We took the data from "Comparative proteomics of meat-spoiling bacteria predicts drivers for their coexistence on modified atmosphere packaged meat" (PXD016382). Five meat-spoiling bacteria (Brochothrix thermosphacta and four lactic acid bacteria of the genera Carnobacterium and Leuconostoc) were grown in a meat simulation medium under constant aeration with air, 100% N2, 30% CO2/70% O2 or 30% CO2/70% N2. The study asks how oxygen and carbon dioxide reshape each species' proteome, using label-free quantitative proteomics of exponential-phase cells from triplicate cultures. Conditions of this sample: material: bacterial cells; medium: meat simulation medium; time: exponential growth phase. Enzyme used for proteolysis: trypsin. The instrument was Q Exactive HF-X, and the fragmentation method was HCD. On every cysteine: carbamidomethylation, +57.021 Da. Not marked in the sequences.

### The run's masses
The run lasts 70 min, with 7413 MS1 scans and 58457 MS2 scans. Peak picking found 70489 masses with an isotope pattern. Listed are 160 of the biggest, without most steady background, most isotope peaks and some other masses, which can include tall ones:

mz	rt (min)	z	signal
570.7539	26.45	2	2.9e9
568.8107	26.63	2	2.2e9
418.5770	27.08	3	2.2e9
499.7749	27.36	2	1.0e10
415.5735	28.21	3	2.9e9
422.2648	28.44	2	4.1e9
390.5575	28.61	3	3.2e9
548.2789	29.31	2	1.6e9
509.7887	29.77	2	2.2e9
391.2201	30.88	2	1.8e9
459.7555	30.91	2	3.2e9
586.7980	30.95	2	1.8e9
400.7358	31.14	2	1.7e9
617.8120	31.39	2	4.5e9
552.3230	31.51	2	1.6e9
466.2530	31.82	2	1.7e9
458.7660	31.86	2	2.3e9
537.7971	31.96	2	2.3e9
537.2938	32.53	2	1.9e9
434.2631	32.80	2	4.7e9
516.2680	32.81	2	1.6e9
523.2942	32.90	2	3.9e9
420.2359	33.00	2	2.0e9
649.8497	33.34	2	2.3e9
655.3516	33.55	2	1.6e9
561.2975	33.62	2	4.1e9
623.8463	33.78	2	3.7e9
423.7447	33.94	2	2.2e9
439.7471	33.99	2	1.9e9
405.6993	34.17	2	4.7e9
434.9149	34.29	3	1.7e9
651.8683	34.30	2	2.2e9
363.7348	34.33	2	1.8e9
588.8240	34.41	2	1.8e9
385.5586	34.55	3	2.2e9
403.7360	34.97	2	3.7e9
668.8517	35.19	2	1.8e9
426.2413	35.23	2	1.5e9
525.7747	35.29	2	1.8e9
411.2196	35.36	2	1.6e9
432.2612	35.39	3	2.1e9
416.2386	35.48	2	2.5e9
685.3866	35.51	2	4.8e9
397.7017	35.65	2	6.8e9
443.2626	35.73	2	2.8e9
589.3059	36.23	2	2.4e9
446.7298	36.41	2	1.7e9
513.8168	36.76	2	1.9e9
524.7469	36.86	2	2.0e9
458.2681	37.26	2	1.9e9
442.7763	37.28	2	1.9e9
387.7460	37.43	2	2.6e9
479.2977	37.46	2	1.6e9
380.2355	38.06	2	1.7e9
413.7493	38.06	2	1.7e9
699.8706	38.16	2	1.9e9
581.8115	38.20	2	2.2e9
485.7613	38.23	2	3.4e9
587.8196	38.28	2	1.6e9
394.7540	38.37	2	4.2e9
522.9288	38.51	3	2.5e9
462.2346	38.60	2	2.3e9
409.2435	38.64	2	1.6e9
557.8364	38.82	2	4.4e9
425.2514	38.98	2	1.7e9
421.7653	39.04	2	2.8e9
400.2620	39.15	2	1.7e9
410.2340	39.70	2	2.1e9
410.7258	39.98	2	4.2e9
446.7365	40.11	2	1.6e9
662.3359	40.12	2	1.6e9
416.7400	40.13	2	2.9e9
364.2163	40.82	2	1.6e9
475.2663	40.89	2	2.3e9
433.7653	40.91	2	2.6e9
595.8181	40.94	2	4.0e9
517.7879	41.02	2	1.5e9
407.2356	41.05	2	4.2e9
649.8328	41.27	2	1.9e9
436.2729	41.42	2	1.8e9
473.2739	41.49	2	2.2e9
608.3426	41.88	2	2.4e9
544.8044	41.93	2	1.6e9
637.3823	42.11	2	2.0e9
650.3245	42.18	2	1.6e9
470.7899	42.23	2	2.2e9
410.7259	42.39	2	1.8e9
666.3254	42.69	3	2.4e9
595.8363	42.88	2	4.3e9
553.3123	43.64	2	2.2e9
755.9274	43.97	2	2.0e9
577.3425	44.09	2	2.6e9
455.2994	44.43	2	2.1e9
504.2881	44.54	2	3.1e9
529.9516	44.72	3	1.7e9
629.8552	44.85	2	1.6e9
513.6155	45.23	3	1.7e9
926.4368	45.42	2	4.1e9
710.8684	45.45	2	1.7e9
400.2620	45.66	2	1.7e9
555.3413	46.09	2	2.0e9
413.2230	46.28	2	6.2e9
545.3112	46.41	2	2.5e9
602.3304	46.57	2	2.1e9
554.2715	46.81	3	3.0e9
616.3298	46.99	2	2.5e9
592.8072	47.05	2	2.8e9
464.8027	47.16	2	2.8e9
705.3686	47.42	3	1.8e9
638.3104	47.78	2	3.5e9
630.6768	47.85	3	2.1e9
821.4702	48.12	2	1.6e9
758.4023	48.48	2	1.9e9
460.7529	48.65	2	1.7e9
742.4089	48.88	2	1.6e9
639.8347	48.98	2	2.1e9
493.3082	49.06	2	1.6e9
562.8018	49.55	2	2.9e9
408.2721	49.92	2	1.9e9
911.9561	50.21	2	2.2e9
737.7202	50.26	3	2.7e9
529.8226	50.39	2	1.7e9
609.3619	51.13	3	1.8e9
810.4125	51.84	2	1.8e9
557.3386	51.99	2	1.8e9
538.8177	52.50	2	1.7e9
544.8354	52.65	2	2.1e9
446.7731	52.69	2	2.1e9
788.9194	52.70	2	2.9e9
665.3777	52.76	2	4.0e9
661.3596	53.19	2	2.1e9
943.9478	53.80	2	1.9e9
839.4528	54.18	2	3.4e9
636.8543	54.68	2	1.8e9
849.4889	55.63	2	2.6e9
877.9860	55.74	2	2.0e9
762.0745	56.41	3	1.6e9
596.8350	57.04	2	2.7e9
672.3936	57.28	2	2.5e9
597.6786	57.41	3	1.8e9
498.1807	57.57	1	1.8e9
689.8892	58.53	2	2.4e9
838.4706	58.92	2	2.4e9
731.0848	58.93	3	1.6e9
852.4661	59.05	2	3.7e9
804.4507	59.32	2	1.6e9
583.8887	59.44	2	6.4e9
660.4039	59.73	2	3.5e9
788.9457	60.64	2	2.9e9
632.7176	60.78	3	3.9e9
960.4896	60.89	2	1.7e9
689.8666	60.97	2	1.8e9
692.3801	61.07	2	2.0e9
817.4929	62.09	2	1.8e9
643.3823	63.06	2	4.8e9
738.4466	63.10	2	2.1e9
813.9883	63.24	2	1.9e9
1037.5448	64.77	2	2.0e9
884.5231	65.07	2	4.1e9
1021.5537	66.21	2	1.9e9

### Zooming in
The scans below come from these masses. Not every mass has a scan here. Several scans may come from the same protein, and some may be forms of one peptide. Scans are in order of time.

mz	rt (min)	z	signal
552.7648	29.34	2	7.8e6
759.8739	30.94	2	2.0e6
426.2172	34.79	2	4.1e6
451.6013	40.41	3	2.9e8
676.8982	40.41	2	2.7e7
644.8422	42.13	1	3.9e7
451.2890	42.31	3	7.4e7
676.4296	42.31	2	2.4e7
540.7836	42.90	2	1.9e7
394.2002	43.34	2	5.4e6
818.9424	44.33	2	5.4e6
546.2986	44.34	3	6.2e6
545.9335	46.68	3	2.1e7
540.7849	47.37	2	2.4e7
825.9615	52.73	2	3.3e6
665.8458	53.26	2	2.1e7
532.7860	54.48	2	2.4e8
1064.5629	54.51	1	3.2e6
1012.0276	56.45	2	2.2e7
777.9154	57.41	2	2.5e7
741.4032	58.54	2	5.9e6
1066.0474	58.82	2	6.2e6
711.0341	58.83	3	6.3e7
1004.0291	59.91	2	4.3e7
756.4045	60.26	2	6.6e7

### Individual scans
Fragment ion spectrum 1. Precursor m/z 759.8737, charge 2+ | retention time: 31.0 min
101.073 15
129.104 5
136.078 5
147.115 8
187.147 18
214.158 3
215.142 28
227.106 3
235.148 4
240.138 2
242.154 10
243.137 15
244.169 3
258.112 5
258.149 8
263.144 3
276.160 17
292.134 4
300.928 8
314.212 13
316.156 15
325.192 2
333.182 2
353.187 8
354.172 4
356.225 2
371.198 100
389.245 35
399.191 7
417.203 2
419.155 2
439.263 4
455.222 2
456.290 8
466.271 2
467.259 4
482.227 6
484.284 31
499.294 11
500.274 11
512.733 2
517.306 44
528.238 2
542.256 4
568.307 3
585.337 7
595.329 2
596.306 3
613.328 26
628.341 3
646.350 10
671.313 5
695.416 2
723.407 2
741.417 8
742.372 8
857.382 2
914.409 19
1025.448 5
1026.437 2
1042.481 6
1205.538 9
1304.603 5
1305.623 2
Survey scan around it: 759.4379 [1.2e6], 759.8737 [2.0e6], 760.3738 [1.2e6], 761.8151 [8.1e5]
Interpreted peaks: imm Q (101.073) | y1-H2O+ (129.104) | imm Y (136.078) | y1+ (147.115) | a2+ (187.147) | b2+ (215.142) | b3+ (314.212) | y11-H2O++ (512.733) | y7+ (671.313) | y9+ (857.382) | y10+ (914.409) | y11-NH3+ (1025.448) | y12+ (1205.538) | y13+ (1304.603)
Call: TIVYQGDAGN(-nh3)GQNAK - 15%; alternatively TIVYQGDAGNGQN(-nh3)AK - 15%; alternatively TIVYQGDAGNGQ(-nh3)NAK - 5%; alternatively another sequence or form - 65%
The fragments leave the site open.

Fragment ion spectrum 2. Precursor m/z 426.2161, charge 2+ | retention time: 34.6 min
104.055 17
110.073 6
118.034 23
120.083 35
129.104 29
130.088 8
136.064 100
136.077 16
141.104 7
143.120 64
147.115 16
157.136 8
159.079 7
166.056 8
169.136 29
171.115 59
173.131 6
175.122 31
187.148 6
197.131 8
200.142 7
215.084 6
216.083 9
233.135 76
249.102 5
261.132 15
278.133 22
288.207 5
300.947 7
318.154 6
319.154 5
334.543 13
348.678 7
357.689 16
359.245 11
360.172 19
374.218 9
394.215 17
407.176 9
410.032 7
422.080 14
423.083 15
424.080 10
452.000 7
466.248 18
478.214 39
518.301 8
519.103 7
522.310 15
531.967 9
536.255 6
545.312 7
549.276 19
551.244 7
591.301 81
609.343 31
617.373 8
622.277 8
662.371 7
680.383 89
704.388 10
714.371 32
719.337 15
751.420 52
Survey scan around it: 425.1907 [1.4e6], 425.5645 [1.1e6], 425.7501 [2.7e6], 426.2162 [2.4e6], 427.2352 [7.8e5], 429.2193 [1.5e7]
Interpreted peaks: none made
Call: none found

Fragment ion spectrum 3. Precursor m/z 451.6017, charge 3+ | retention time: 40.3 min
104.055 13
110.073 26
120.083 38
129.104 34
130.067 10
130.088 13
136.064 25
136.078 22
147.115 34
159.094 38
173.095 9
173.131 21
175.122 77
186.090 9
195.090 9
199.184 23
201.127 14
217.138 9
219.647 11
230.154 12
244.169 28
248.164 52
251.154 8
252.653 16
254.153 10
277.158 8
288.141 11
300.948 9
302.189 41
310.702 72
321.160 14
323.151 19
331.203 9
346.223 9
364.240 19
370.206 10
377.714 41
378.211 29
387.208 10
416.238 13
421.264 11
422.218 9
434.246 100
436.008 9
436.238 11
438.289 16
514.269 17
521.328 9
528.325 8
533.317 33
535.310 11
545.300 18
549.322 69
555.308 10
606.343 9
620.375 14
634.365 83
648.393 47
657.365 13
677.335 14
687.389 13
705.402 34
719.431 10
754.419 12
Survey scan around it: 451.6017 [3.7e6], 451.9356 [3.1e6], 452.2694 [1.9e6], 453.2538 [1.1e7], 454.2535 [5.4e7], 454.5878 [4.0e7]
Interpreted peaks: imm H (110.073) | y1-H2O+ (129.104) | y1-NH3+ (130.088) | y1+ (147.115) | imm W (159.094) | internal AT (173.095) | internal TV-CO (173.131) | internal GQ (186.090) | internal HG (195.090) | a2+ (199.184) | internal TV (201.127) | y2-H2O+ (230.154) | y2+ (248.164) | internal IH (251.154) | internal WT (288.141) | internal HGQ (323.151) | b3+ (364.240) | internal TVW (387.208) | y3-H2O+ (416.238) | b4+ (421.264) | internal HGQV (422.218) | y3+ (434.246) | internal IHGQ (436.238) | a5+ (521.328) | y4+ (533.317) | b5+ (549.322) | y5+ (634.365) | b6+ (648.393) | y6-H2O+ (687.389) | y6+ (705.402) | b7+ (719.431)
Call: LIHGQVATVWTK - 99%

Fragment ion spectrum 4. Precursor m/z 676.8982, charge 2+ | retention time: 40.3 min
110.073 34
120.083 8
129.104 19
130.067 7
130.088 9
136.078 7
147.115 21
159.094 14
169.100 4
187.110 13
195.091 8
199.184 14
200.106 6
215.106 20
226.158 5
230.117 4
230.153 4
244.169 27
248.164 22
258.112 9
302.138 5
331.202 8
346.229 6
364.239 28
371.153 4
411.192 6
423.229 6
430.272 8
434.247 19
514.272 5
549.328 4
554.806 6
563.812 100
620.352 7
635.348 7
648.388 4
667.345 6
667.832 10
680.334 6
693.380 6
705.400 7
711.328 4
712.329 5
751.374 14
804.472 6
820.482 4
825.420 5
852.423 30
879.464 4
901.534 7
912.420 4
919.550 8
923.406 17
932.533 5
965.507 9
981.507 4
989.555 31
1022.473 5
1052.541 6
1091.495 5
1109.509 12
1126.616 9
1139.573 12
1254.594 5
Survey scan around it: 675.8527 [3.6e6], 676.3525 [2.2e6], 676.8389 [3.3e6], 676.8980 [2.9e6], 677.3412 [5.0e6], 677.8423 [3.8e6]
The same neutral mass as scan 3, in a different charge state and at about the same time. Recurring here: scan 3's b3+, b5+, b6+, y1+, y2+, y3+ and y6+.
Interpreted peaks: imm H (110.073) | y1-H2O+ (129.104) | y1-NH3+ (130.088) | y1+ (147.115) | imm W (159.094) | internal HG (195.091) | a2+ (199.184) | y2-H2O+ (230.153) | y2+ (248.164) | b3-H2O+ (346.229) | b3+ (364.239) | y3+ (434.247) | b5+ (549.328) | y10-H2O++ (554.806) | y10++ (563.812) | y11++ (620.352) | b6+ (648.388) | y6+ (705.400) | y7+ (804.472) | b8+ (820.482) | b9-H2O+ (901.534) | b9+ (919.550) | y8+ (932.533) | y9+ (989.555) | y10+ (1126.616)
Call: LIHGQVATVWTK - 99%
Another precursor seems to contribute: ERLDYMDVSPK (2+, m/z 676.84): y2+ (244.169) | y3+ (331.202) | y4+ (430.272) | b4+ (514.272) | b7+ (923.406) | b8+ (1022.473) | b9+ (1109.509)

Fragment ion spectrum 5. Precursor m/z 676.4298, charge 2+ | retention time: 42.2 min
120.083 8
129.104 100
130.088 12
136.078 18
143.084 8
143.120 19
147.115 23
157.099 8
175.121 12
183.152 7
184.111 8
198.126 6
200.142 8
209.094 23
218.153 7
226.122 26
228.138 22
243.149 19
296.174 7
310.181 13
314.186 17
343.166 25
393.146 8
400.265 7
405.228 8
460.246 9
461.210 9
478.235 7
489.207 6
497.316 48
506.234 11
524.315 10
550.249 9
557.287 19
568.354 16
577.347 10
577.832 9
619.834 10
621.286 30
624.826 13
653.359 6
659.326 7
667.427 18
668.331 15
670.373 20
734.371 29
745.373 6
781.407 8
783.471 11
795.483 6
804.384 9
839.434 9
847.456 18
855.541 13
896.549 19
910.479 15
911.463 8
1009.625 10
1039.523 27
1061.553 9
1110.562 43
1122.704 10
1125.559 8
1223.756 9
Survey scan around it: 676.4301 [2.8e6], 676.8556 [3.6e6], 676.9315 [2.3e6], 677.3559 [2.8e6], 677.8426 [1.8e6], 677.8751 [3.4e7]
Interpreted peaks: y1-H2O+ (129.104) | y1-NH3+ (130.088) | y1+ (147.115) | y4+ (400.265) | y5+ (497.316) | y6+ (568.354) | y7+ (667.427) | y8+ (795.483) | b8+ (855.541) | y10+ (1009.625) | y11+ (1122.704) | y12+ (1223.756)
Call: KTLLTQVAPPGVK - 90%
Another precursor seems to contribute: LNDYLIANNM(ox)R (2+, m/z 676.85): y1+ (175.121) | b2+ (228.138) | b3+ (343.166) | b4+ (506.234) | y4+ (550.249) | y5+ (621.286) | y6+ (734.371) | y7+ (847.456) | y9+ (1125.559)

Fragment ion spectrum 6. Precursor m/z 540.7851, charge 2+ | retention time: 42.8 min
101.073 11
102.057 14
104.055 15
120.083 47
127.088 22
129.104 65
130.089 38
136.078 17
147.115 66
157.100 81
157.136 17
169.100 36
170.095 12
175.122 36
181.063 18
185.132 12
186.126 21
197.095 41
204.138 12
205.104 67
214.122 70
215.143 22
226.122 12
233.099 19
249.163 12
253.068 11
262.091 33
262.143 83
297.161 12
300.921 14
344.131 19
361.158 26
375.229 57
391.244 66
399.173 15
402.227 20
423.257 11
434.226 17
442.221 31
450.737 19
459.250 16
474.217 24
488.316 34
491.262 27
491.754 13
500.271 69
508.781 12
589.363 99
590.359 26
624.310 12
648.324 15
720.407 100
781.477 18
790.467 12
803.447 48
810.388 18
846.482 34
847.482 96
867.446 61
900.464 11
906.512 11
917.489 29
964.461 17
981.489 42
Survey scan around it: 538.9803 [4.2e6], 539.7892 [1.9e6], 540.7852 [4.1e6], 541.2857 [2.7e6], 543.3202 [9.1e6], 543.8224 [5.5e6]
Interpreted peaks: imm M (104.055) | y1-H2O+ (129.104) | y1-NH3+ (130.089) | y1+ (147.115) | a2+ (186.126) | b2-NH3+ (197.095) | b2+ (214.122) | y2+ (262.143) | b3-CH4SO+ (297.161) | b3-NH3+ (344.131) | b3+ (361.158) | y3+ (375.229) | y7-CH4SO++ (402.227) | y7++ (434.226) | y4+ (488.316) | precursor-CH4SO++ (508.781) | y5+ (589.363) | y6+ (720.407) | y7-CH4SO+ (803.447) | y7+ (867.446) | y8-CH4SO+ (917.489) | y8-NH3+ (964.461) | y8+ (981.489)
Call: VNM(ox)MTLLDK - 99%

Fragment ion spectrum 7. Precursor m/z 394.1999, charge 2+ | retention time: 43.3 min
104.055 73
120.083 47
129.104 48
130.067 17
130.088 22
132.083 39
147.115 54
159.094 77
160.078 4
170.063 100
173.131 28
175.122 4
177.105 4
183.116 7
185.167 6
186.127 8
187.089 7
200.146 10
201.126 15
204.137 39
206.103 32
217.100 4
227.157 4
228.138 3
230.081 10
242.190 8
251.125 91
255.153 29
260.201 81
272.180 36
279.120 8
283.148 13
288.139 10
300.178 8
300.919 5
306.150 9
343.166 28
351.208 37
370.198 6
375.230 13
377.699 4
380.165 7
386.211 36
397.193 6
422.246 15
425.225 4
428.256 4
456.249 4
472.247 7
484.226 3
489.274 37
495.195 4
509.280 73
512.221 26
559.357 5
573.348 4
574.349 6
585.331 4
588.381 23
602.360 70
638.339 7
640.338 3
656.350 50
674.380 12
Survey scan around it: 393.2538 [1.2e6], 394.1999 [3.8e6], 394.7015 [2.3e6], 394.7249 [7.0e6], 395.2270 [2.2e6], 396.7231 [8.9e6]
Interpreted peaks: imm M (104.055) | imm F (120.083) | y1-H2O+ (129.104) | y1-NH3+ (130.088) | y1+ (147.115) | y2-H2O+ (186.127) | y2+ (204.137) | a2+ (251.125) | b2+ (279.120) | internal FSA-H2O (288.139) | internal FSA (306.150) | y3+ (351.208) | y4+ (422.246) | y5+ (509.280) | y6-H2O+ (638.339) | y6+ (656.350)
Call: MFSAFGK - 99%

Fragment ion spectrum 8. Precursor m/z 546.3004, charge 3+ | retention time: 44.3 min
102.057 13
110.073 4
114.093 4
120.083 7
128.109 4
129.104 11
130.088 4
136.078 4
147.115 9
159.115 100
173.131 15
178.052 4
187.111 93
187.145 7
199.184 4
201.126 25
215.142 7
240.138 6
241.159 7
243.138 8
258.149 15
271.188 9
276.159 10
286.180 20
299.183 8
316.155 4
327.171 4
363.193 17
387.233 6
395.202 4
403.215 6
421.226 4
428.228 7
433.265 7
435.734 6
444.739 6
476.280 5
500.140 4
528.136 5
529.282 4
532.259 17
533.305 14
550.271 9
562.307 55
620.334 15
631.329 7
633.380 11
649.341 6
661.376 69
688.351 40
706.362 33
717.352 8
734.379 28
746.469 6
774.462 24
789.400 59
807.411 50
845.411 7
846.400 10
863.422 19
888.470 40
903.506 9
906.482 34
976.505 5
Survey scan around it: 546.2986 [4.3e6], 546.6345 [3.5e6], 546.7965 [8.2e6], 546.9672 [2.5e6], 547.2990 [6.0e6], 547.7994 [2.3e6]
Interpreted peaks: imm E (102.057) | y1-H2O+ (129.104) | y1-NH3+ (130.088) | imm Y (136.078) | y1+ (147.115) | y2-H2O+ (258.149) | y2+ (276.159) | y3+ (363.193) | b3+ (433.265) | y4+ (476.280) | y10-H2O++ (529.282) | y5+ (533.305) | b4+ (562.307) | y6+ (620.334) | a5+ (633.380) | b5+ (661.376) | y7-NH3+ (717.352) | y7+ (734.379) | a6+ (746.469) | b6+ (774.462) | y8-H2O+ (845.411) | y8-NH3+ (846.400) | y8+ (863.422) | b7+ (903.506) | y9+ (976.505)
Call: RLYEVLENSGLSEK - 99%

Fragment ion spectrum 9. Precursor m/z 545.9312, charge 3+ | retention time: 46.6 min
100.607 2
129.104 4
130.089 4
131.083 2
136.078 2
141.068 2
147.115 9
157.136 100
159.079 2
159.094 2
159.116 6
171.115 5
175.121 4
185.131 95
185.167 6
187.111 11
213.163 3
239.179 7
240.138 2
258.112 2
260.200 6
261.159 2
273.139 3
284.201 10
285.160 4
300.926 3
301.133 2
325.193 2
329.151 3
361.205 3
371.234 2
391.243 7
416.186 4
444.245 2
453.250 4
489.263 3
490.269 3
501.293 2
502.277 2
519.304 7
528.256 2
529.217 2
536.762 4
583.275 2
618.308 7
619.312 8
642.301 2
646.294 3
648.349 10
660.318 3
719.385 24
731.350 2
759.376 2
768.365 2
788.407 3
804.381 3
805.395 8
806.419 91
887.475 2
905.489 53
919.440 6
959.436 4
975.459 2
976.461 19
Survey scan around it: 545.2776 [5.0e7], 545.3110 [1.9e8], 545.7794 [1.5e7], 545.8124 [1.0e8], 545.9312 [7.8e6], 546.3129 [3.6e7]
Interpreted peaks: y1-NH3+ (130.089) | y2++ (131.083) | imm Y (136.078) | b2-H2O+ (141.068) | y1+ (147.115) | b2+ (159.079) | y2+ (261.159) | b5-H2O+ (453.250)
Call: GTQALYHYYFMNK - 65%; alternatively another sequence or form - 35%

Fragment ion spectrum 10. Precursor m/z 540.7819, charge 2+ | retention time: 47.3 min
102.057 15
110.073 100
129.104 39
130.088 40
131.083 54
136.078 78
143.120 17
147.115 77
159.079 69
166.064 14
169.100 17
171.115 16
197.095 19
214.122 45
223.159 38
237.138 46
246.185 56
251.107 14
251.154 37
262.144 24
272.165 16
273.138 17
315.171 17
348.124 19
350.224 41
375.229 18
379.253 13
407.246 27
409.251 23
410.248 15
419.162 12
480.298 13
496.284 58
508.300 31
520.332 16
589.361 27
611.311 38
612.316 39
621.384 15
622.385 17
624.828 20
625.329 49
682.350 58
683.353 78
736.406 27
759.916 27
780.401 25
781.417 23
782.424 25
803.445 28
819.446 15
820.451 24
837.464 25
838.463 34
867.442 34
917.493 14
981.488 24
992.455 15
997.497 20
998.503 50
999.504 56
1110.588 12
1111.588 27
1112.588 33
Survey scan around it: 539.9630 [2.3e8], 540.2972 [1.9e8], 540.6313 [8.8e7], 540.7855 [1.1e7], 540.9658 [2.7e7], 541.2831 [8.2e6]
Same precursor as scan 6, but 4 min later. A modification may sit on another residue here, which would move the fragments between the two sites. Shared peaks include that scan's b2+, y1+, y2+, y3+, y5+, y7+ and y8+.
Interpreted peaks: y1-H2O+ (129.104) | y1-NH3+ (130.088) | y1+ (147.115) | b2-NH3+ (197.095) | b2+ (214.122) | y2+ (262.144) | y3+ (375.229) | y5+ (589.361) | y6+ (736.406) | y7-CH4SO+ (803.445) | y7+ (867.442) | y8-CH4SO+ (917.493) | y8+ (981.488)
Call: VNMM(ox)TLLDK - 95%
Another precursor seems to contribute: TGLVHISEVADSYVK (3+, m/z 539.96): b2+ (159.079) | y2+ (246.185) | b3+ (272.165) | y3+ (409.251) | y4+ (496.284) | y5+ (611.311) | b6+ (621.384) | y6+ (682.350) | y7+ (781.417) | b8+ (837.464) | y9+ (997.497) | y10+ (1110.588)

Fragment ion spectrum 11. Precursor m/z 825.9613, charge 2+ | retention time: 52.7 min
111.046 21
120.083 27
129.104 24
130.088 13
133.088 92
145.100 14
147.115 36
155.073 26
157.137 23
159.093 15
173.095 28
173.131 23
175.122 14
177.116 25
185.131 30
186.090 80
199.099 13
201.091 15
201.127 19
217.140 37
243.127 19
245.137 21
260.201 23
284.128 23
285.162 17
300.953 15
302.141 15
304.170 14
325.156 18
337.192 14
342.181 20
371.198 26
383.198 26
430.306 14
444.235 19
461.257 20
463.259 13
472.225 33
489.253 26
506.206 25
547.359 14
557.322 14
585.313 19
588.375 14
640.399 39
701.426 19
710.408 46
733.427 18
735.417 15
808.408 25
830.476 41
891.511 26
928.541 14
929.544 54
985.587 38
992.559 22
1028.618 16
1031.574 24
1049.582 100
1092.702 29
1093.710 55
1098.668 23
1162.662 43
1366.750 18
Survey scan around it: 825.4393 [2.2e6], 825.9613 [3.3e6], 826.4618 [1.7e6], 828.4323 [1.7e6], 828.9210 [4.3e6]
Interpreted peaks: imm F (120.083) | y1-H2O+ (129.104) | y1-NH3+ (130.088) | y1+ (147.115) | b2+ (186.090) | y2+ (260.201) | b3+ (285.162) | internal VGF (304.170) | b4-NH3+ (325.156) | b4+ (342.181) | y4+ (430.306) | a5+ (461.257) | b5-NH3+ (472.225) | b5+ (489.253) | b6-NH3+ (585.313) | y6+ (588.375) | y7+ (735.417) | y9+ (891.511) | y11-CH4SO+ (985.587) | y10+ (992.559) | y11-H2O+ (1031.574) | y11+ (1049.582) | y12-CH4SO+ (1098.668) | y12+ (1162.662) | y14+ (1366.750)
Call: ANVGFIGTGVM(ox)GTGIIK - 99%

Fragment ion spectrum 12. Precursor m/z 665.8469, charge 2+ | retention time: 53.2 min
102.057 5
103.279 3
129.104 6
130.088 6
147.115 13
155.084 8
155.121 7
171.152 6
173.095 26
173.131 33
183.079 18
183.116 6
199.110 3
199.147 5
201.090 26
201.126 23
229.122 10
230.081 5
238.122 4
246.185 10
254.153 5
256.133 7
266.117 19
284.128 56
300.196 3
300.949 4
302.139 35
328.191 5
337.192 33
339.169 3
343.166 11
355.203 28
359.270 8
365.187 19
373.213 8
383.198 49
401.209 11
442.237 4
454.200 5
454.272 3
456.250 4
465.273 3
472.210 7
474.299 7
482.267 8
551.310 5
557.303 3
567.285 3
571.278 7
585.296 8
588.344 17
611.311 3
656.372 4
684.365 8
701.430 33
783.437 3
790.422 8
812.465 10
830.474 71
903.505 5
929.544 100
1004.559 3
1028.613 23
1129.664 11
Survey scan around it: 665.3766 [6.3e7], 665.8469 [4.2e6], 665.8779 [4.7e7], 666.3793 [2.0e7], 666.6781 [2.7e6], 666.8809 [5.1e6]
Interpreted peaks: y1-H2O+ (129.104) | y1-NH3+ (130.088) | y1+ (147.115) | b2+ (230.081) | y10++ (551.310) | y7+ (790.422) | y8+ (903.505) | y9+ (1004.559)
Call: DNPTLSAWDAIK - 90%
Another precursor seems to contribute: EATVVELNDLVK (2+, m/z 665.38): b2+ (201.090) | y2+ (246.185) | b3+ (302.139) | y3+ (359.270) | b4+ (401.209) | y4+ (474.299) | y5+ (588.344) | y6+ (701.430) | y7+ (830.474) | y8+ (929.544) | y9+ (1028.613) | y10+ (1129.664)

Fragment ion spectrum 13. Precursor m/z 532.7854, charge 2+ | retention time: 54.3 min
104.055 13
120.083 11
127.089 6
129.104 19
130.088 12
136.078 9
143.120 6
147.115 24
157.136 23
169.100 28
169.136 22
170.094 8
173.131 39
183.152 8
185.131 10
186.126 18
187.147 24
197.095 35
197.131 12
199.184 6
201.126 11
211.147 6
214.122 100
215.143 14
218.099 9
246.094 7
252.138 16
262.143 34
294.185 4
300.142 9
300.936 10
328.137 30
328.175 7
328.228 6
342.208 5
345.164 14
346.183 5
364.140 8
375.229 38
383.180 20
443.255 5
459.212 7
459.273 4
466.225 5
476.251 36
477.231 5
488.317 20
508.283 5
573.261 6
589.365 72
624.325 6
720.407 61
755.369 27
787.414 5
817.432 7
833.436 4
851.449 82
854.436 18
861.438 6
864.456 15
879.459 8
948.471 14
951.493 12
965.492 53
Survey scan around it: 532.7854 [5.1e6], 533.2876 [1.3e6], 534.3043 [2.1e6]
Compared with scan 10, this peptide measures about 15.99 Da lighter. Recurring here: that scan's b2+, y1+, y2+, y3+ and y5+. Shifted by that mass: scan 10's y6+ to 720.407, y7+ to 851.449, y8+ to 965.492.
Interpreted peaks: imm M (104.055) | y1-H2O+ (129.104) | y1-NH3+ (130.088) | y1+ (147.115) | a2+ (186.126) | internal TL-CO (187.147) | b2-NH3+ (197.095) | internal TL-H2O (197.131) | b2+ (214.122) | internal TL (215.143) | internal NM-CO (218.099) | internal NM (246.094) | y2+ (262.143) | b3-NH3+ (328.137) | internal MTL-H2O (328.175) | internal TLL (328.228) | internal LLD (342.208) | b3+ (345.164) | internal MTL (346.183) | internal MMT (364.140) | y3+ (375.229) | internal TLLD (443.255) | internal MTLL (459.273) | y4+ (488.317) | y5+ (589.365) | y6+ (720.407) | y7-H2O+ (833.436) | y7+ (851.449) | y8-NH3+ (948.471) | y8+ (965.492)
Call: VNMMTLLDK - 99%

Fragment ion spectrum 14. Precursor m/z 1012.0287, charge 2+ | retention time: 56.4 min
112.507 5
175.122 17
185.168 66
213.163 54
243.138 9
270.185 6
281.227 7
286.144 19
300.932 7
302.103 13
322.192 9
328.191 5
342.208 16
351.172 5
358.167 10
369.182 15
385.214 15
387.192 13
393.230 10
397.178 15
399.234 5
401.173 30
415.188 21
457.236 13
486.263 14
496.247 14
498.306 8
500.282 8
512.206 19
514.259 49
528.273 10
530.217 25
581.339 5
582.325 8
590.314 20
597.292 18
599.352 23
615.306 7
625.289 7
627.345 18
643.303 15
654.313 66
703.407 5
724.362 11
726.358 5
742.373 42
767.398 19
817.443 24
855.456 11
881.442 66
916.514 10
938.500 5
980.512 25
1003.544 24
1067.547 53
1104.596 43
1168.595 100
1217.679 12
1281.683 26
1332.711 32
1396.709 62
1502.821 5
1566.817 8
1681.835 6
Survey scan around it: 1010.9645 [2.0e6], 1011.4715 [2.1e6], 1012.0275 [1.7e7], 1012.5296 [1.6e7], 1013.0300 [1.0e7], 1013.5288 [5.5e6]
Interpreted peaks: y1+ (175.122) | a2+ (185.168) | b2+ (213.163) | internal IE (243.138) | internal DGI (286.144) | internal EDG (302.103) | y2+ (322.192) | b3+ (342.208) | internal IED (358.167) | y3+ (393.230) | internal DGID (401.173) | internal IEDG (415.188) | b4+ (457.236) | a5+ (486.263) | b5-H2O+ (496.247) | b5+ (514.259) | y6-CH4SO+ (590.314) | y5+ (597.292) | a6+ (599.352) | b6+ (627.345) | y6+ (654.313) | b7-H2O+ (724.362) | b7+ (742.373) | y7+ (767.398) | y8-CH4SO+ (817.443) | b8+ (855.456) | y8+ (881.442) | y9-CH4SO+ (916.514) | b9-H2O+ (938.500) | y9+ (980.512) | y10-CH4SO+ (1003.544) | y10+ (1067.547) | y11-CH4SO+ (1104.596) | y11+ (1168.595) | y12-CH4SO+ (1217.679) | y12+ (1281.683) | y13-CH4SO+ (1332.711) | y13+ (1396.709) | y15-CH4SO+ (1502.821) | y15+ (1566.817) | y16+ (1681.835)
Call: VIEDGIDITSVNIGGM(ox)AFR - 99%

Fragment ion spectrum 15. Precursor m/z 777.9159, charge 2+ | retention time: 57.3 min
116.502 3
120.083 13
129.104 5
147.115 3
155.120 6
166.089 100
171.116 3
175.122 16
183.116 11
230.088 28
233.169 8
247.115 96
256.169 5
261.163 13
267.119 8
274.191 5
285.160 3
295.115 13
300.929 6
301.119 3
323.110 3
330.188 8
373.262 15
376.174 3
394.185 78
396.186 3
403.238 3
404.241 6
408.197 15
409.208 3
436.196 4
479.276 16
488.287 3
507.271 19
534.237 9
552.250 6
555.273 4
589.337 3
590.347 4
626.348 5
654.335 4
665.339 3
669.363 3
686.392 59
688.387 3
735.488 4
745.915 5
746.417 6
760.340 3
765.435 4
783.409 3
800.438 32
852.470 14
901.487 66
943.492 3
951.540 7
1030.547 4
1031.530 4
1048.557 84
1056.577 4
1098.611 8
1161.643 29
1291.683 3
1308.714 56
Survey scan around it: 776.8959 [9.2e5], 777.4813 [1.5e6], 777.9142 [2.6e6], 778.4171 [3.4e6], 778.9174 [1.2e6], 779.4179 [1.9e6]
Interpreted peaks: imm F (120.083) | y1+ (175.122) | b2-CH4SO+ (183.116) | internal FL-CO (233.169) | b2+ (247.115) | internal FL (261.163) | internal M(ox)F-CO (267.119) | y2+ (274.191) | internal M(ox)F (295.115) | b3-CH4SO+ (330.188) | y3+ (373.262) | b3-H2O+ (376.174) | b3+ (394.185) | a4+ (479.276) | y4+ (488.287) | b4+ (507.271) | internal M(ox)FLF (555.273) | y5+ (589.337) | a5+ (626.348) | b5+ (654.335) | y6-NH3+ (669.363) | y6+ (686.392) | precursor-CH4SO++ (745.915) | precursor-CH4SO++ isotope (746.417) | y7-NH3+ (783.409) | y7+ (800.438) | y8+ (901.487) | y9-H2O+ (1030.547) | y9-NH3+ (1031.530) | y9+ (1048.557) | y10+ (1161.643) | y11-NH3+ (1291.683) | y11+ (1308.714)
Call: VM(ox)FLFTNPTDVVR - 99%

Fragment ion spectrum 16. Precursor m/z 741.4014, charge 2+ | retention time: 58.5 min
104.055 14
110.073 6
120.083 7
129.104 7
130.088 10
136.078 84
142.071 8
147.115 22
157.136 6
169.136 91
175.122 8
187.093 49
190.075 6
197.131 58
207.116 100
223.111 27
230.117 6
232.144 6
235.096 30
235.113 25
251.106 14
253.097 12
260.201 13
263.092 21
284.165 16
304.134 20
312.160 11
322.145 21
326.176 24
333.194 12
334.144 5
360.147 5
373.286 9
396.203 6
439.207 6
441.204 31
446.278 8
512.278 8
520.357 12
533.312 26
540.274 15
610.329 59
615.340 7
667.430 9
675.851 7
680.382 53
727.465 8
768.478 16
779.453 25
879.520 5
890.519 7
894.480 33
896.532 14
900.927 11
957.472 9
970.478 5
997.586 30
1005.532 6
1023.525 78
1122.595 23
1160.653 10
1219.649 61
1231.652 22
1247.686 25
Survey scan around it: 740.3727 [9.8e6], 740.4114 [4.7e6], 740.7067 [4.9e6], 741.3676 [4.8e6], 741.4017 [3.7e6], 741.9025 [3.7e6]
Interpreted peaks: imm F (120.083) | y1-H2O+ (129.104) | y1-NH3+ (130.088) | imm Y (136.078) | y1+ (147.115) | a2+ (207.116) | b2+ (235.113) | y2+ (260.201) | b3-H2O+ (304.134) | b3+ (322.145) | y3+ (373.286) | y4+ (520.357) | y10-H2O++ (615.340) | y5+ (667.430) | y6+ (768.478) | y7+ (896.532) | y8+ (997.586) | y9+ (1160.653) | y10+ (1247.686)
Call: AYSYTQTFFLIK - 99%

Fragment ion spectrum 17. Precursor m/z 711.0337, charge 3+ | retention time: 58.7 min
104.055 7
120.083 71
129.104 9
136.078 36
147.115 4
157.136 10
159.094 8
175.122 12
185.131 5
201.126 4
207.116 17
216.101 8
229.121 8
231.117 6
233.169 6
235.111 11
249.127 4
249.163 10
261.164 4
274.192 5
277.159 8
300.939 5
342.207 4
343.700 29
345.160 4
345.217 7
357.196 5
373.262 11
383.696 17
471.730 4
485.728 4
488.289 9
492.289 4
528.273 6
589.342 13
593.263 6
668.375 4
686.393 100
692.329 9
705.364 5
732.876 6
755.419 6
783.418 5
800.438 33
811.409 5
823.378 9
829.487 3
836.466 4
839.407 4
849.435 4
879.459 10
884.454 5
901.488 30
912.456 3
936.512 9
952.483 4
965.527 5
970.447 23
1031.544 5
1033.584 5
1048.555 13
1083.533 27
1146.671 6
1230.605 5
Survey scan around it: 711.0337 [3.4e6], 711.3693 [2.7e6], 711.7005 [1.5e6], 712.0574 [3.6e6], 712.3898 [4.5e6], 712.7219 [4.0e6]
Compared with scan 15, the neutral mass is about 576.26 Da heavier. Recurring here: that scan's y2+, y3+, y4+, y5+, y6+, y7+, y8+ and y9+. Moved by the same mass: that scan's b2+ to 823.378 (b7+ here), b3+ to 970.447 (b8+ here), b4+ to 1083.533 (b9+ here), b5+ to 1230.605 (b10+ here).
Interpreted peaks: imm M (104.055) | imm F (120.083) | imm Y (136.078) | y1+ (175.122) | a2+ (207.116) | internal TN (216.101) | internal VM (231.117) | internal FL-CO (233.169) | b2+ (235.111) | internal FT (249.127) | internal FL (261.164) | y2+ (274.192) | y6++ (343.700) | y3+ (373.262) | b8++ (485.728) | y4+ (488.289) | y5+ (589.342) | b5+ (593.263) | y6+ (686.393) | b6+ (692.329) | precursor-NH3+++ (705.364) | y7-NH3+ (783.418) | y7+ (800.438) | b7+ (823.378) | y8-NH3+ (884.454) | y8+ (901.488) | b8+ (970.447) | y9+ (1048.555) | b9+ (1083.533) | b10+ (1230.605)
Call: YADDKVMFLFTNPTDVVR - 99%
Another precursor seems to contribute: YLLNSNLLFPTK (2+, m/z 711.91): y1+ (147.115) | b2+ (277.159) | y3+ (345.217) | y4+ (492.289) | y9+ (1033.584) | y10+ (1146.671)

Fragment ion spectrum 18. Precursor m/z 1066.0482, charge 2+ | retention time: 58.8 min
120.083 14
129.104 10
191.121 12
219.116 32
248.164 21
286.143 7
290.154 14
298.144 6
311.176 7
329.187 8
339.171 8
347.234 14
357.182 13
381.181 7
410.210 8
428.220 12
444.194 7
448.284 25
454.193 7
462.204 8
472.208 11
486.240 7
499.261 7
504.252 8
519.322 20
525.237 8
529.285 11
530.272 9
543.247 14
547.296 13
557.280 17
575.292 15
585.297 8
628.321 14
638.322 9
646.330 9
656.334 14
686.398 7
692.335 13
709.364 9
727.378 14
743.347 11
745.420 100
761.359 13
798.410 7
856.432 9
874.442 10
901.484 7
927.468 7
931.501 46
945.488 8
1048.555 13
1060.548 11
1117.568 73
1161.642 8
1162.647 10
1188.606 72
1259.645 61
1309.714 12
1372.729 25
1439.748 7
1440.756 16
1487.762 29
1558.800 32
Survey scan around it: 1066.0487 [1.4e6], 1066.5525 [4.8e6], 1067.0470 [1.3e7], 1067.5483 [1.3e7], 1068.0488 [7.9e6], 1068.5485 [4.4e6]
The same neutral mass as scan 17, in a different charge state and at about the same time. The peaks in common include scan 17's b6+, y6+, y8+ and y9+.
Interpreted peaks: imm F (120.083) | y6+ (686.398) | b6+ (692.335) | y8+ (901.484) | y9+ (1048.555) | y10+ (1161.642) | y10+ isotope (1162.647) | y12+ (1439.748)
Call: YADDKVMFLFTNPTDVVR - 60%; alternatively another sequence or form - 40%

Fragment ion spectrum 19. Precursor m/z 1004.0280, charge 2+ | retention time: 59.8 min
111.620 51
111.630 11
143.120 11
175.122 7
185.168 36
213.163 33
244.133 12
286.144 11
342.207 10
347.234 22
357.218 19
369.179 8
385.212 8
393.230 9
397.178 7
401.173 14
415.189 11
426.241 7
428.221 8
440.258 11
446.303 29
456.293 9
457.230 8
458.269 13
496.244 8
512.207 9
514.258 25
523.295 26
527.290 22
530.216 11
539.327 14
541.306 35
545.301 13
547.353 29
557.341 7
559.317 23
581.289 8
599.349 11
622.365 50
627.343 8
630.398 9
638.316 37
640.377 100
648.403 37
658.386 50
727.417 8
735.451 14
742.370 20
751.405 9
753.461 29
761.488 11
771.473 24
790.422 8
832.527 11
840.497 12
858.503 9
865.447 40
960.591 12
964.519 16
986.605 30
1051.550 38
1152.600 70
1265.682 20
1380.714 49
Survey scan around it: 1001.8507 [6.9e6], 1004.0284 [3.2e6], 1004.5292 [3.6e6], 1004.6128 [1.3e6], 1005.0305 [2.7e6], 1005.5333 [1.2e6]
Compared with scan 14, the neutral mass is about 16.00 Da lighter. The peaks in common include that scan's b2+, b3+, b5+, b6+, b7+, y1+ and y3+. Moved by the same mass: scan 14's y5+ to 581.289, y6+ to 638.316, y7+ to 751.405, y8+ to 865.447, y9+ to 964.519.
Interpreted peaks: y1+ (175.122) | a2+ (185.168) | b2+ (213.163) | internal DGI (286.144) | b3+ (342.207) | y3+ (393.230) | internal DGID (401.173) | internal IEDG (415.189) | b5-H2O+ (496.244) | b5+ (514.258) | y5+ (581.289) | a6+ (599.349) | b6+ (627.343) | y6+ (638.316) | b7+ (742.370) | y7+ (751.405) | y8+ (865.447) | y9+ (964.519) | y10+ (1051.550) | y11+ (1152.600) | y12+ (1265.682) | y13+ (1380.714)
Call: VIEDGIDITSVNIGGMAFR - 99%

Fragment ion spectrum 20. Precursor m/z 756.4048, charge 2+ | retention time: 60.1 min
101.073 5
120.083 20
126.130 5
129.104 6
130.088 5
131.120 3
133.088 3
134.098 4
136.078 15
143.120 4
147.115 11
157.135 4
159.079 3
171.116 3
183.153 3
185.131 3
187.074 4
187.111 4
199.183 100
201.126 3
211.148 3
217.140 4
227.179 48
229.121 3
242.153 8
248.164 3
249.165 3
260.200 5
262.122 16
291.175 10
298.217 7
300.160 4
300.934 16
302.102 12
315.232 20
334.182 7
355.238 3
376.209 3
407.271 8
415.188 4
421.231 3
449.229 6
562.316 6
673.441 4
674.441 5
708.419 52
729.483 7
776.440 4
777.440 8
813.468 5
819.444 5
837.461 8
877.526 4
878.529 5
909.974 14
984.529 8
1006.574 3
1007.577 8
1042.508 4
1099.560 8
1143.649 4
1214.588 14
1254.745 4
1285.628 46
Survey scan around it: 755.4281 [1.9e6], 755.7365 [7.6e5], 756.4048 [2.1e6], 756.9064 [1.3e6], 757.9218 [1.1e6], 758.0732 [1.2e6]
Interpreted peaks: imm F (120.083) | y1-H2O+ (129.104) | y1-NH3+ (130.088) | y1+ (147.115) | internal IA-CO (157.135) | internal AD-CO (159.079) | internal IA (185.131) | internal AD (187.074) | a2+ (199.183) | b2+ (227.179) | y2+ (260.200) | b3+ (298.217) | internal IAD (300.160) | internal ADD (302.102) | y3+ (407.271) | internal IADD (415.188) | y6+ (708.419) | y7-H2O+ (819.444) | y7+ (837.461) | y8+ (984.529) | y9+ (1099.560) | y10+ (1214.588) | y11+ (1285.628)
Call: IIADDFEPGFFIK - 99%

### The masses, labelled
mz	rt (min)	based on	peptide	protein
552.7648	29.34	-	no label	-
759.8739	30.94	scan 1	TIVYQGDAGN(-nh3)GQNAK (only a guess)	ohaC, if the peptide is right
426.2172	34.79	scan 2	no label	-
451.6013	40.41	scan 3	LIHGQVATVWTK	levE
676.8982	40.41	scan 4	LIHGQVATVWTK	levE
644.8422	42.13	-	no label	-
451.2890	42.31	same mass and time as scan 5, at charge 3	KTLLTQVAPPGVK	levE
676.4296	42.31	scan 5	KTLLTQVAPPGVK	levE
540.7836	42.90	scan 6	VNM(ox)MTLLDK	levE
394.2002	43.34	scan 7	MFSAFGK	DUF975 domain-containing protein (A0A291KHP3)
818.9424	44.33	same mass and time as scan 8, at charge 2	RLYEVLENSGLSEK	ohaC
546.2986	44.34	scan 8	RLYEVLENSGLSEK	ohaC
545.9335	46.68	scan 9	GTQALYHYYFMNK (uncertain)	ohaC, if the peptide is right
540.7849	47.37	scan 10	VNMM(ox)TLLDK	levE
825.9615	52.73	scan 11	ANVGFIGTGVM(ox)GTGIIK	ohaC
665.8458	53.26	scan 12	DNPTLSAWDAIK	DUF975 domain-containing protein (A0A291KHP3)
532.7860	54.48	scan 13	VNMMTLLDK	levE
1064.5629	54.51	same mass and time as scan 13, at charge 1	VNMMTLLDK	levE
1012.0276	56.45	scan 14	VIEDGIDITSVNIGGM(ox)AFR	levE
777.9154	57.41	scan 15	VM(ox)FLFTNPTDVVR	levE
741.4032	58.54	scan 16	AYSYTQTFFLIK	DUF975 domain-containing protein (A0A291KHP3)
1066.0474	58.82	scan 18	YADDKVMFLFTNPTDVVR (uncertain)	levE, if the peptide is right
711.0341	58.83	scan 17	YADDKVMFLFTNPTDVVR	levE
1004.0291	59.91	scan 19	VIEDGIDITSVNIGGMAFR	levE
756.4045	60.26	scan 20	IIADDFEPGFFIK	ohaC

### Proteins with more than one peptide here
- Scans 3, 4, 5, 6, 10, 13, 14, 15, 17 and 19: 6 peptides of Fructose-specific PTS enzymes: IIB component (levE, A0A2X0QLZ7). These scans cover residues 12-23, 44-56, 74-110 and 151-159 of its 161 residues. Scan 18 may belong here too.
- Scans 7, 12 and 16: 3 peptides of DUF975 domain-containing protein (CNY62_10155, A0A291KHP3). These scans cover residues 97-103 and 162-185 of its 307 residues.
- Scans 8, 11 and 20: 3 peptides of Beta-hydroxyacid dehydrogenase (Acts on 3-hydroxypropionate with NADP) (ohaC, A0A1D2LZN7). These scans cover residues 2-18, 223-235 and 263-276 of its 289 residues. Scans 1 and 9 may belong here too.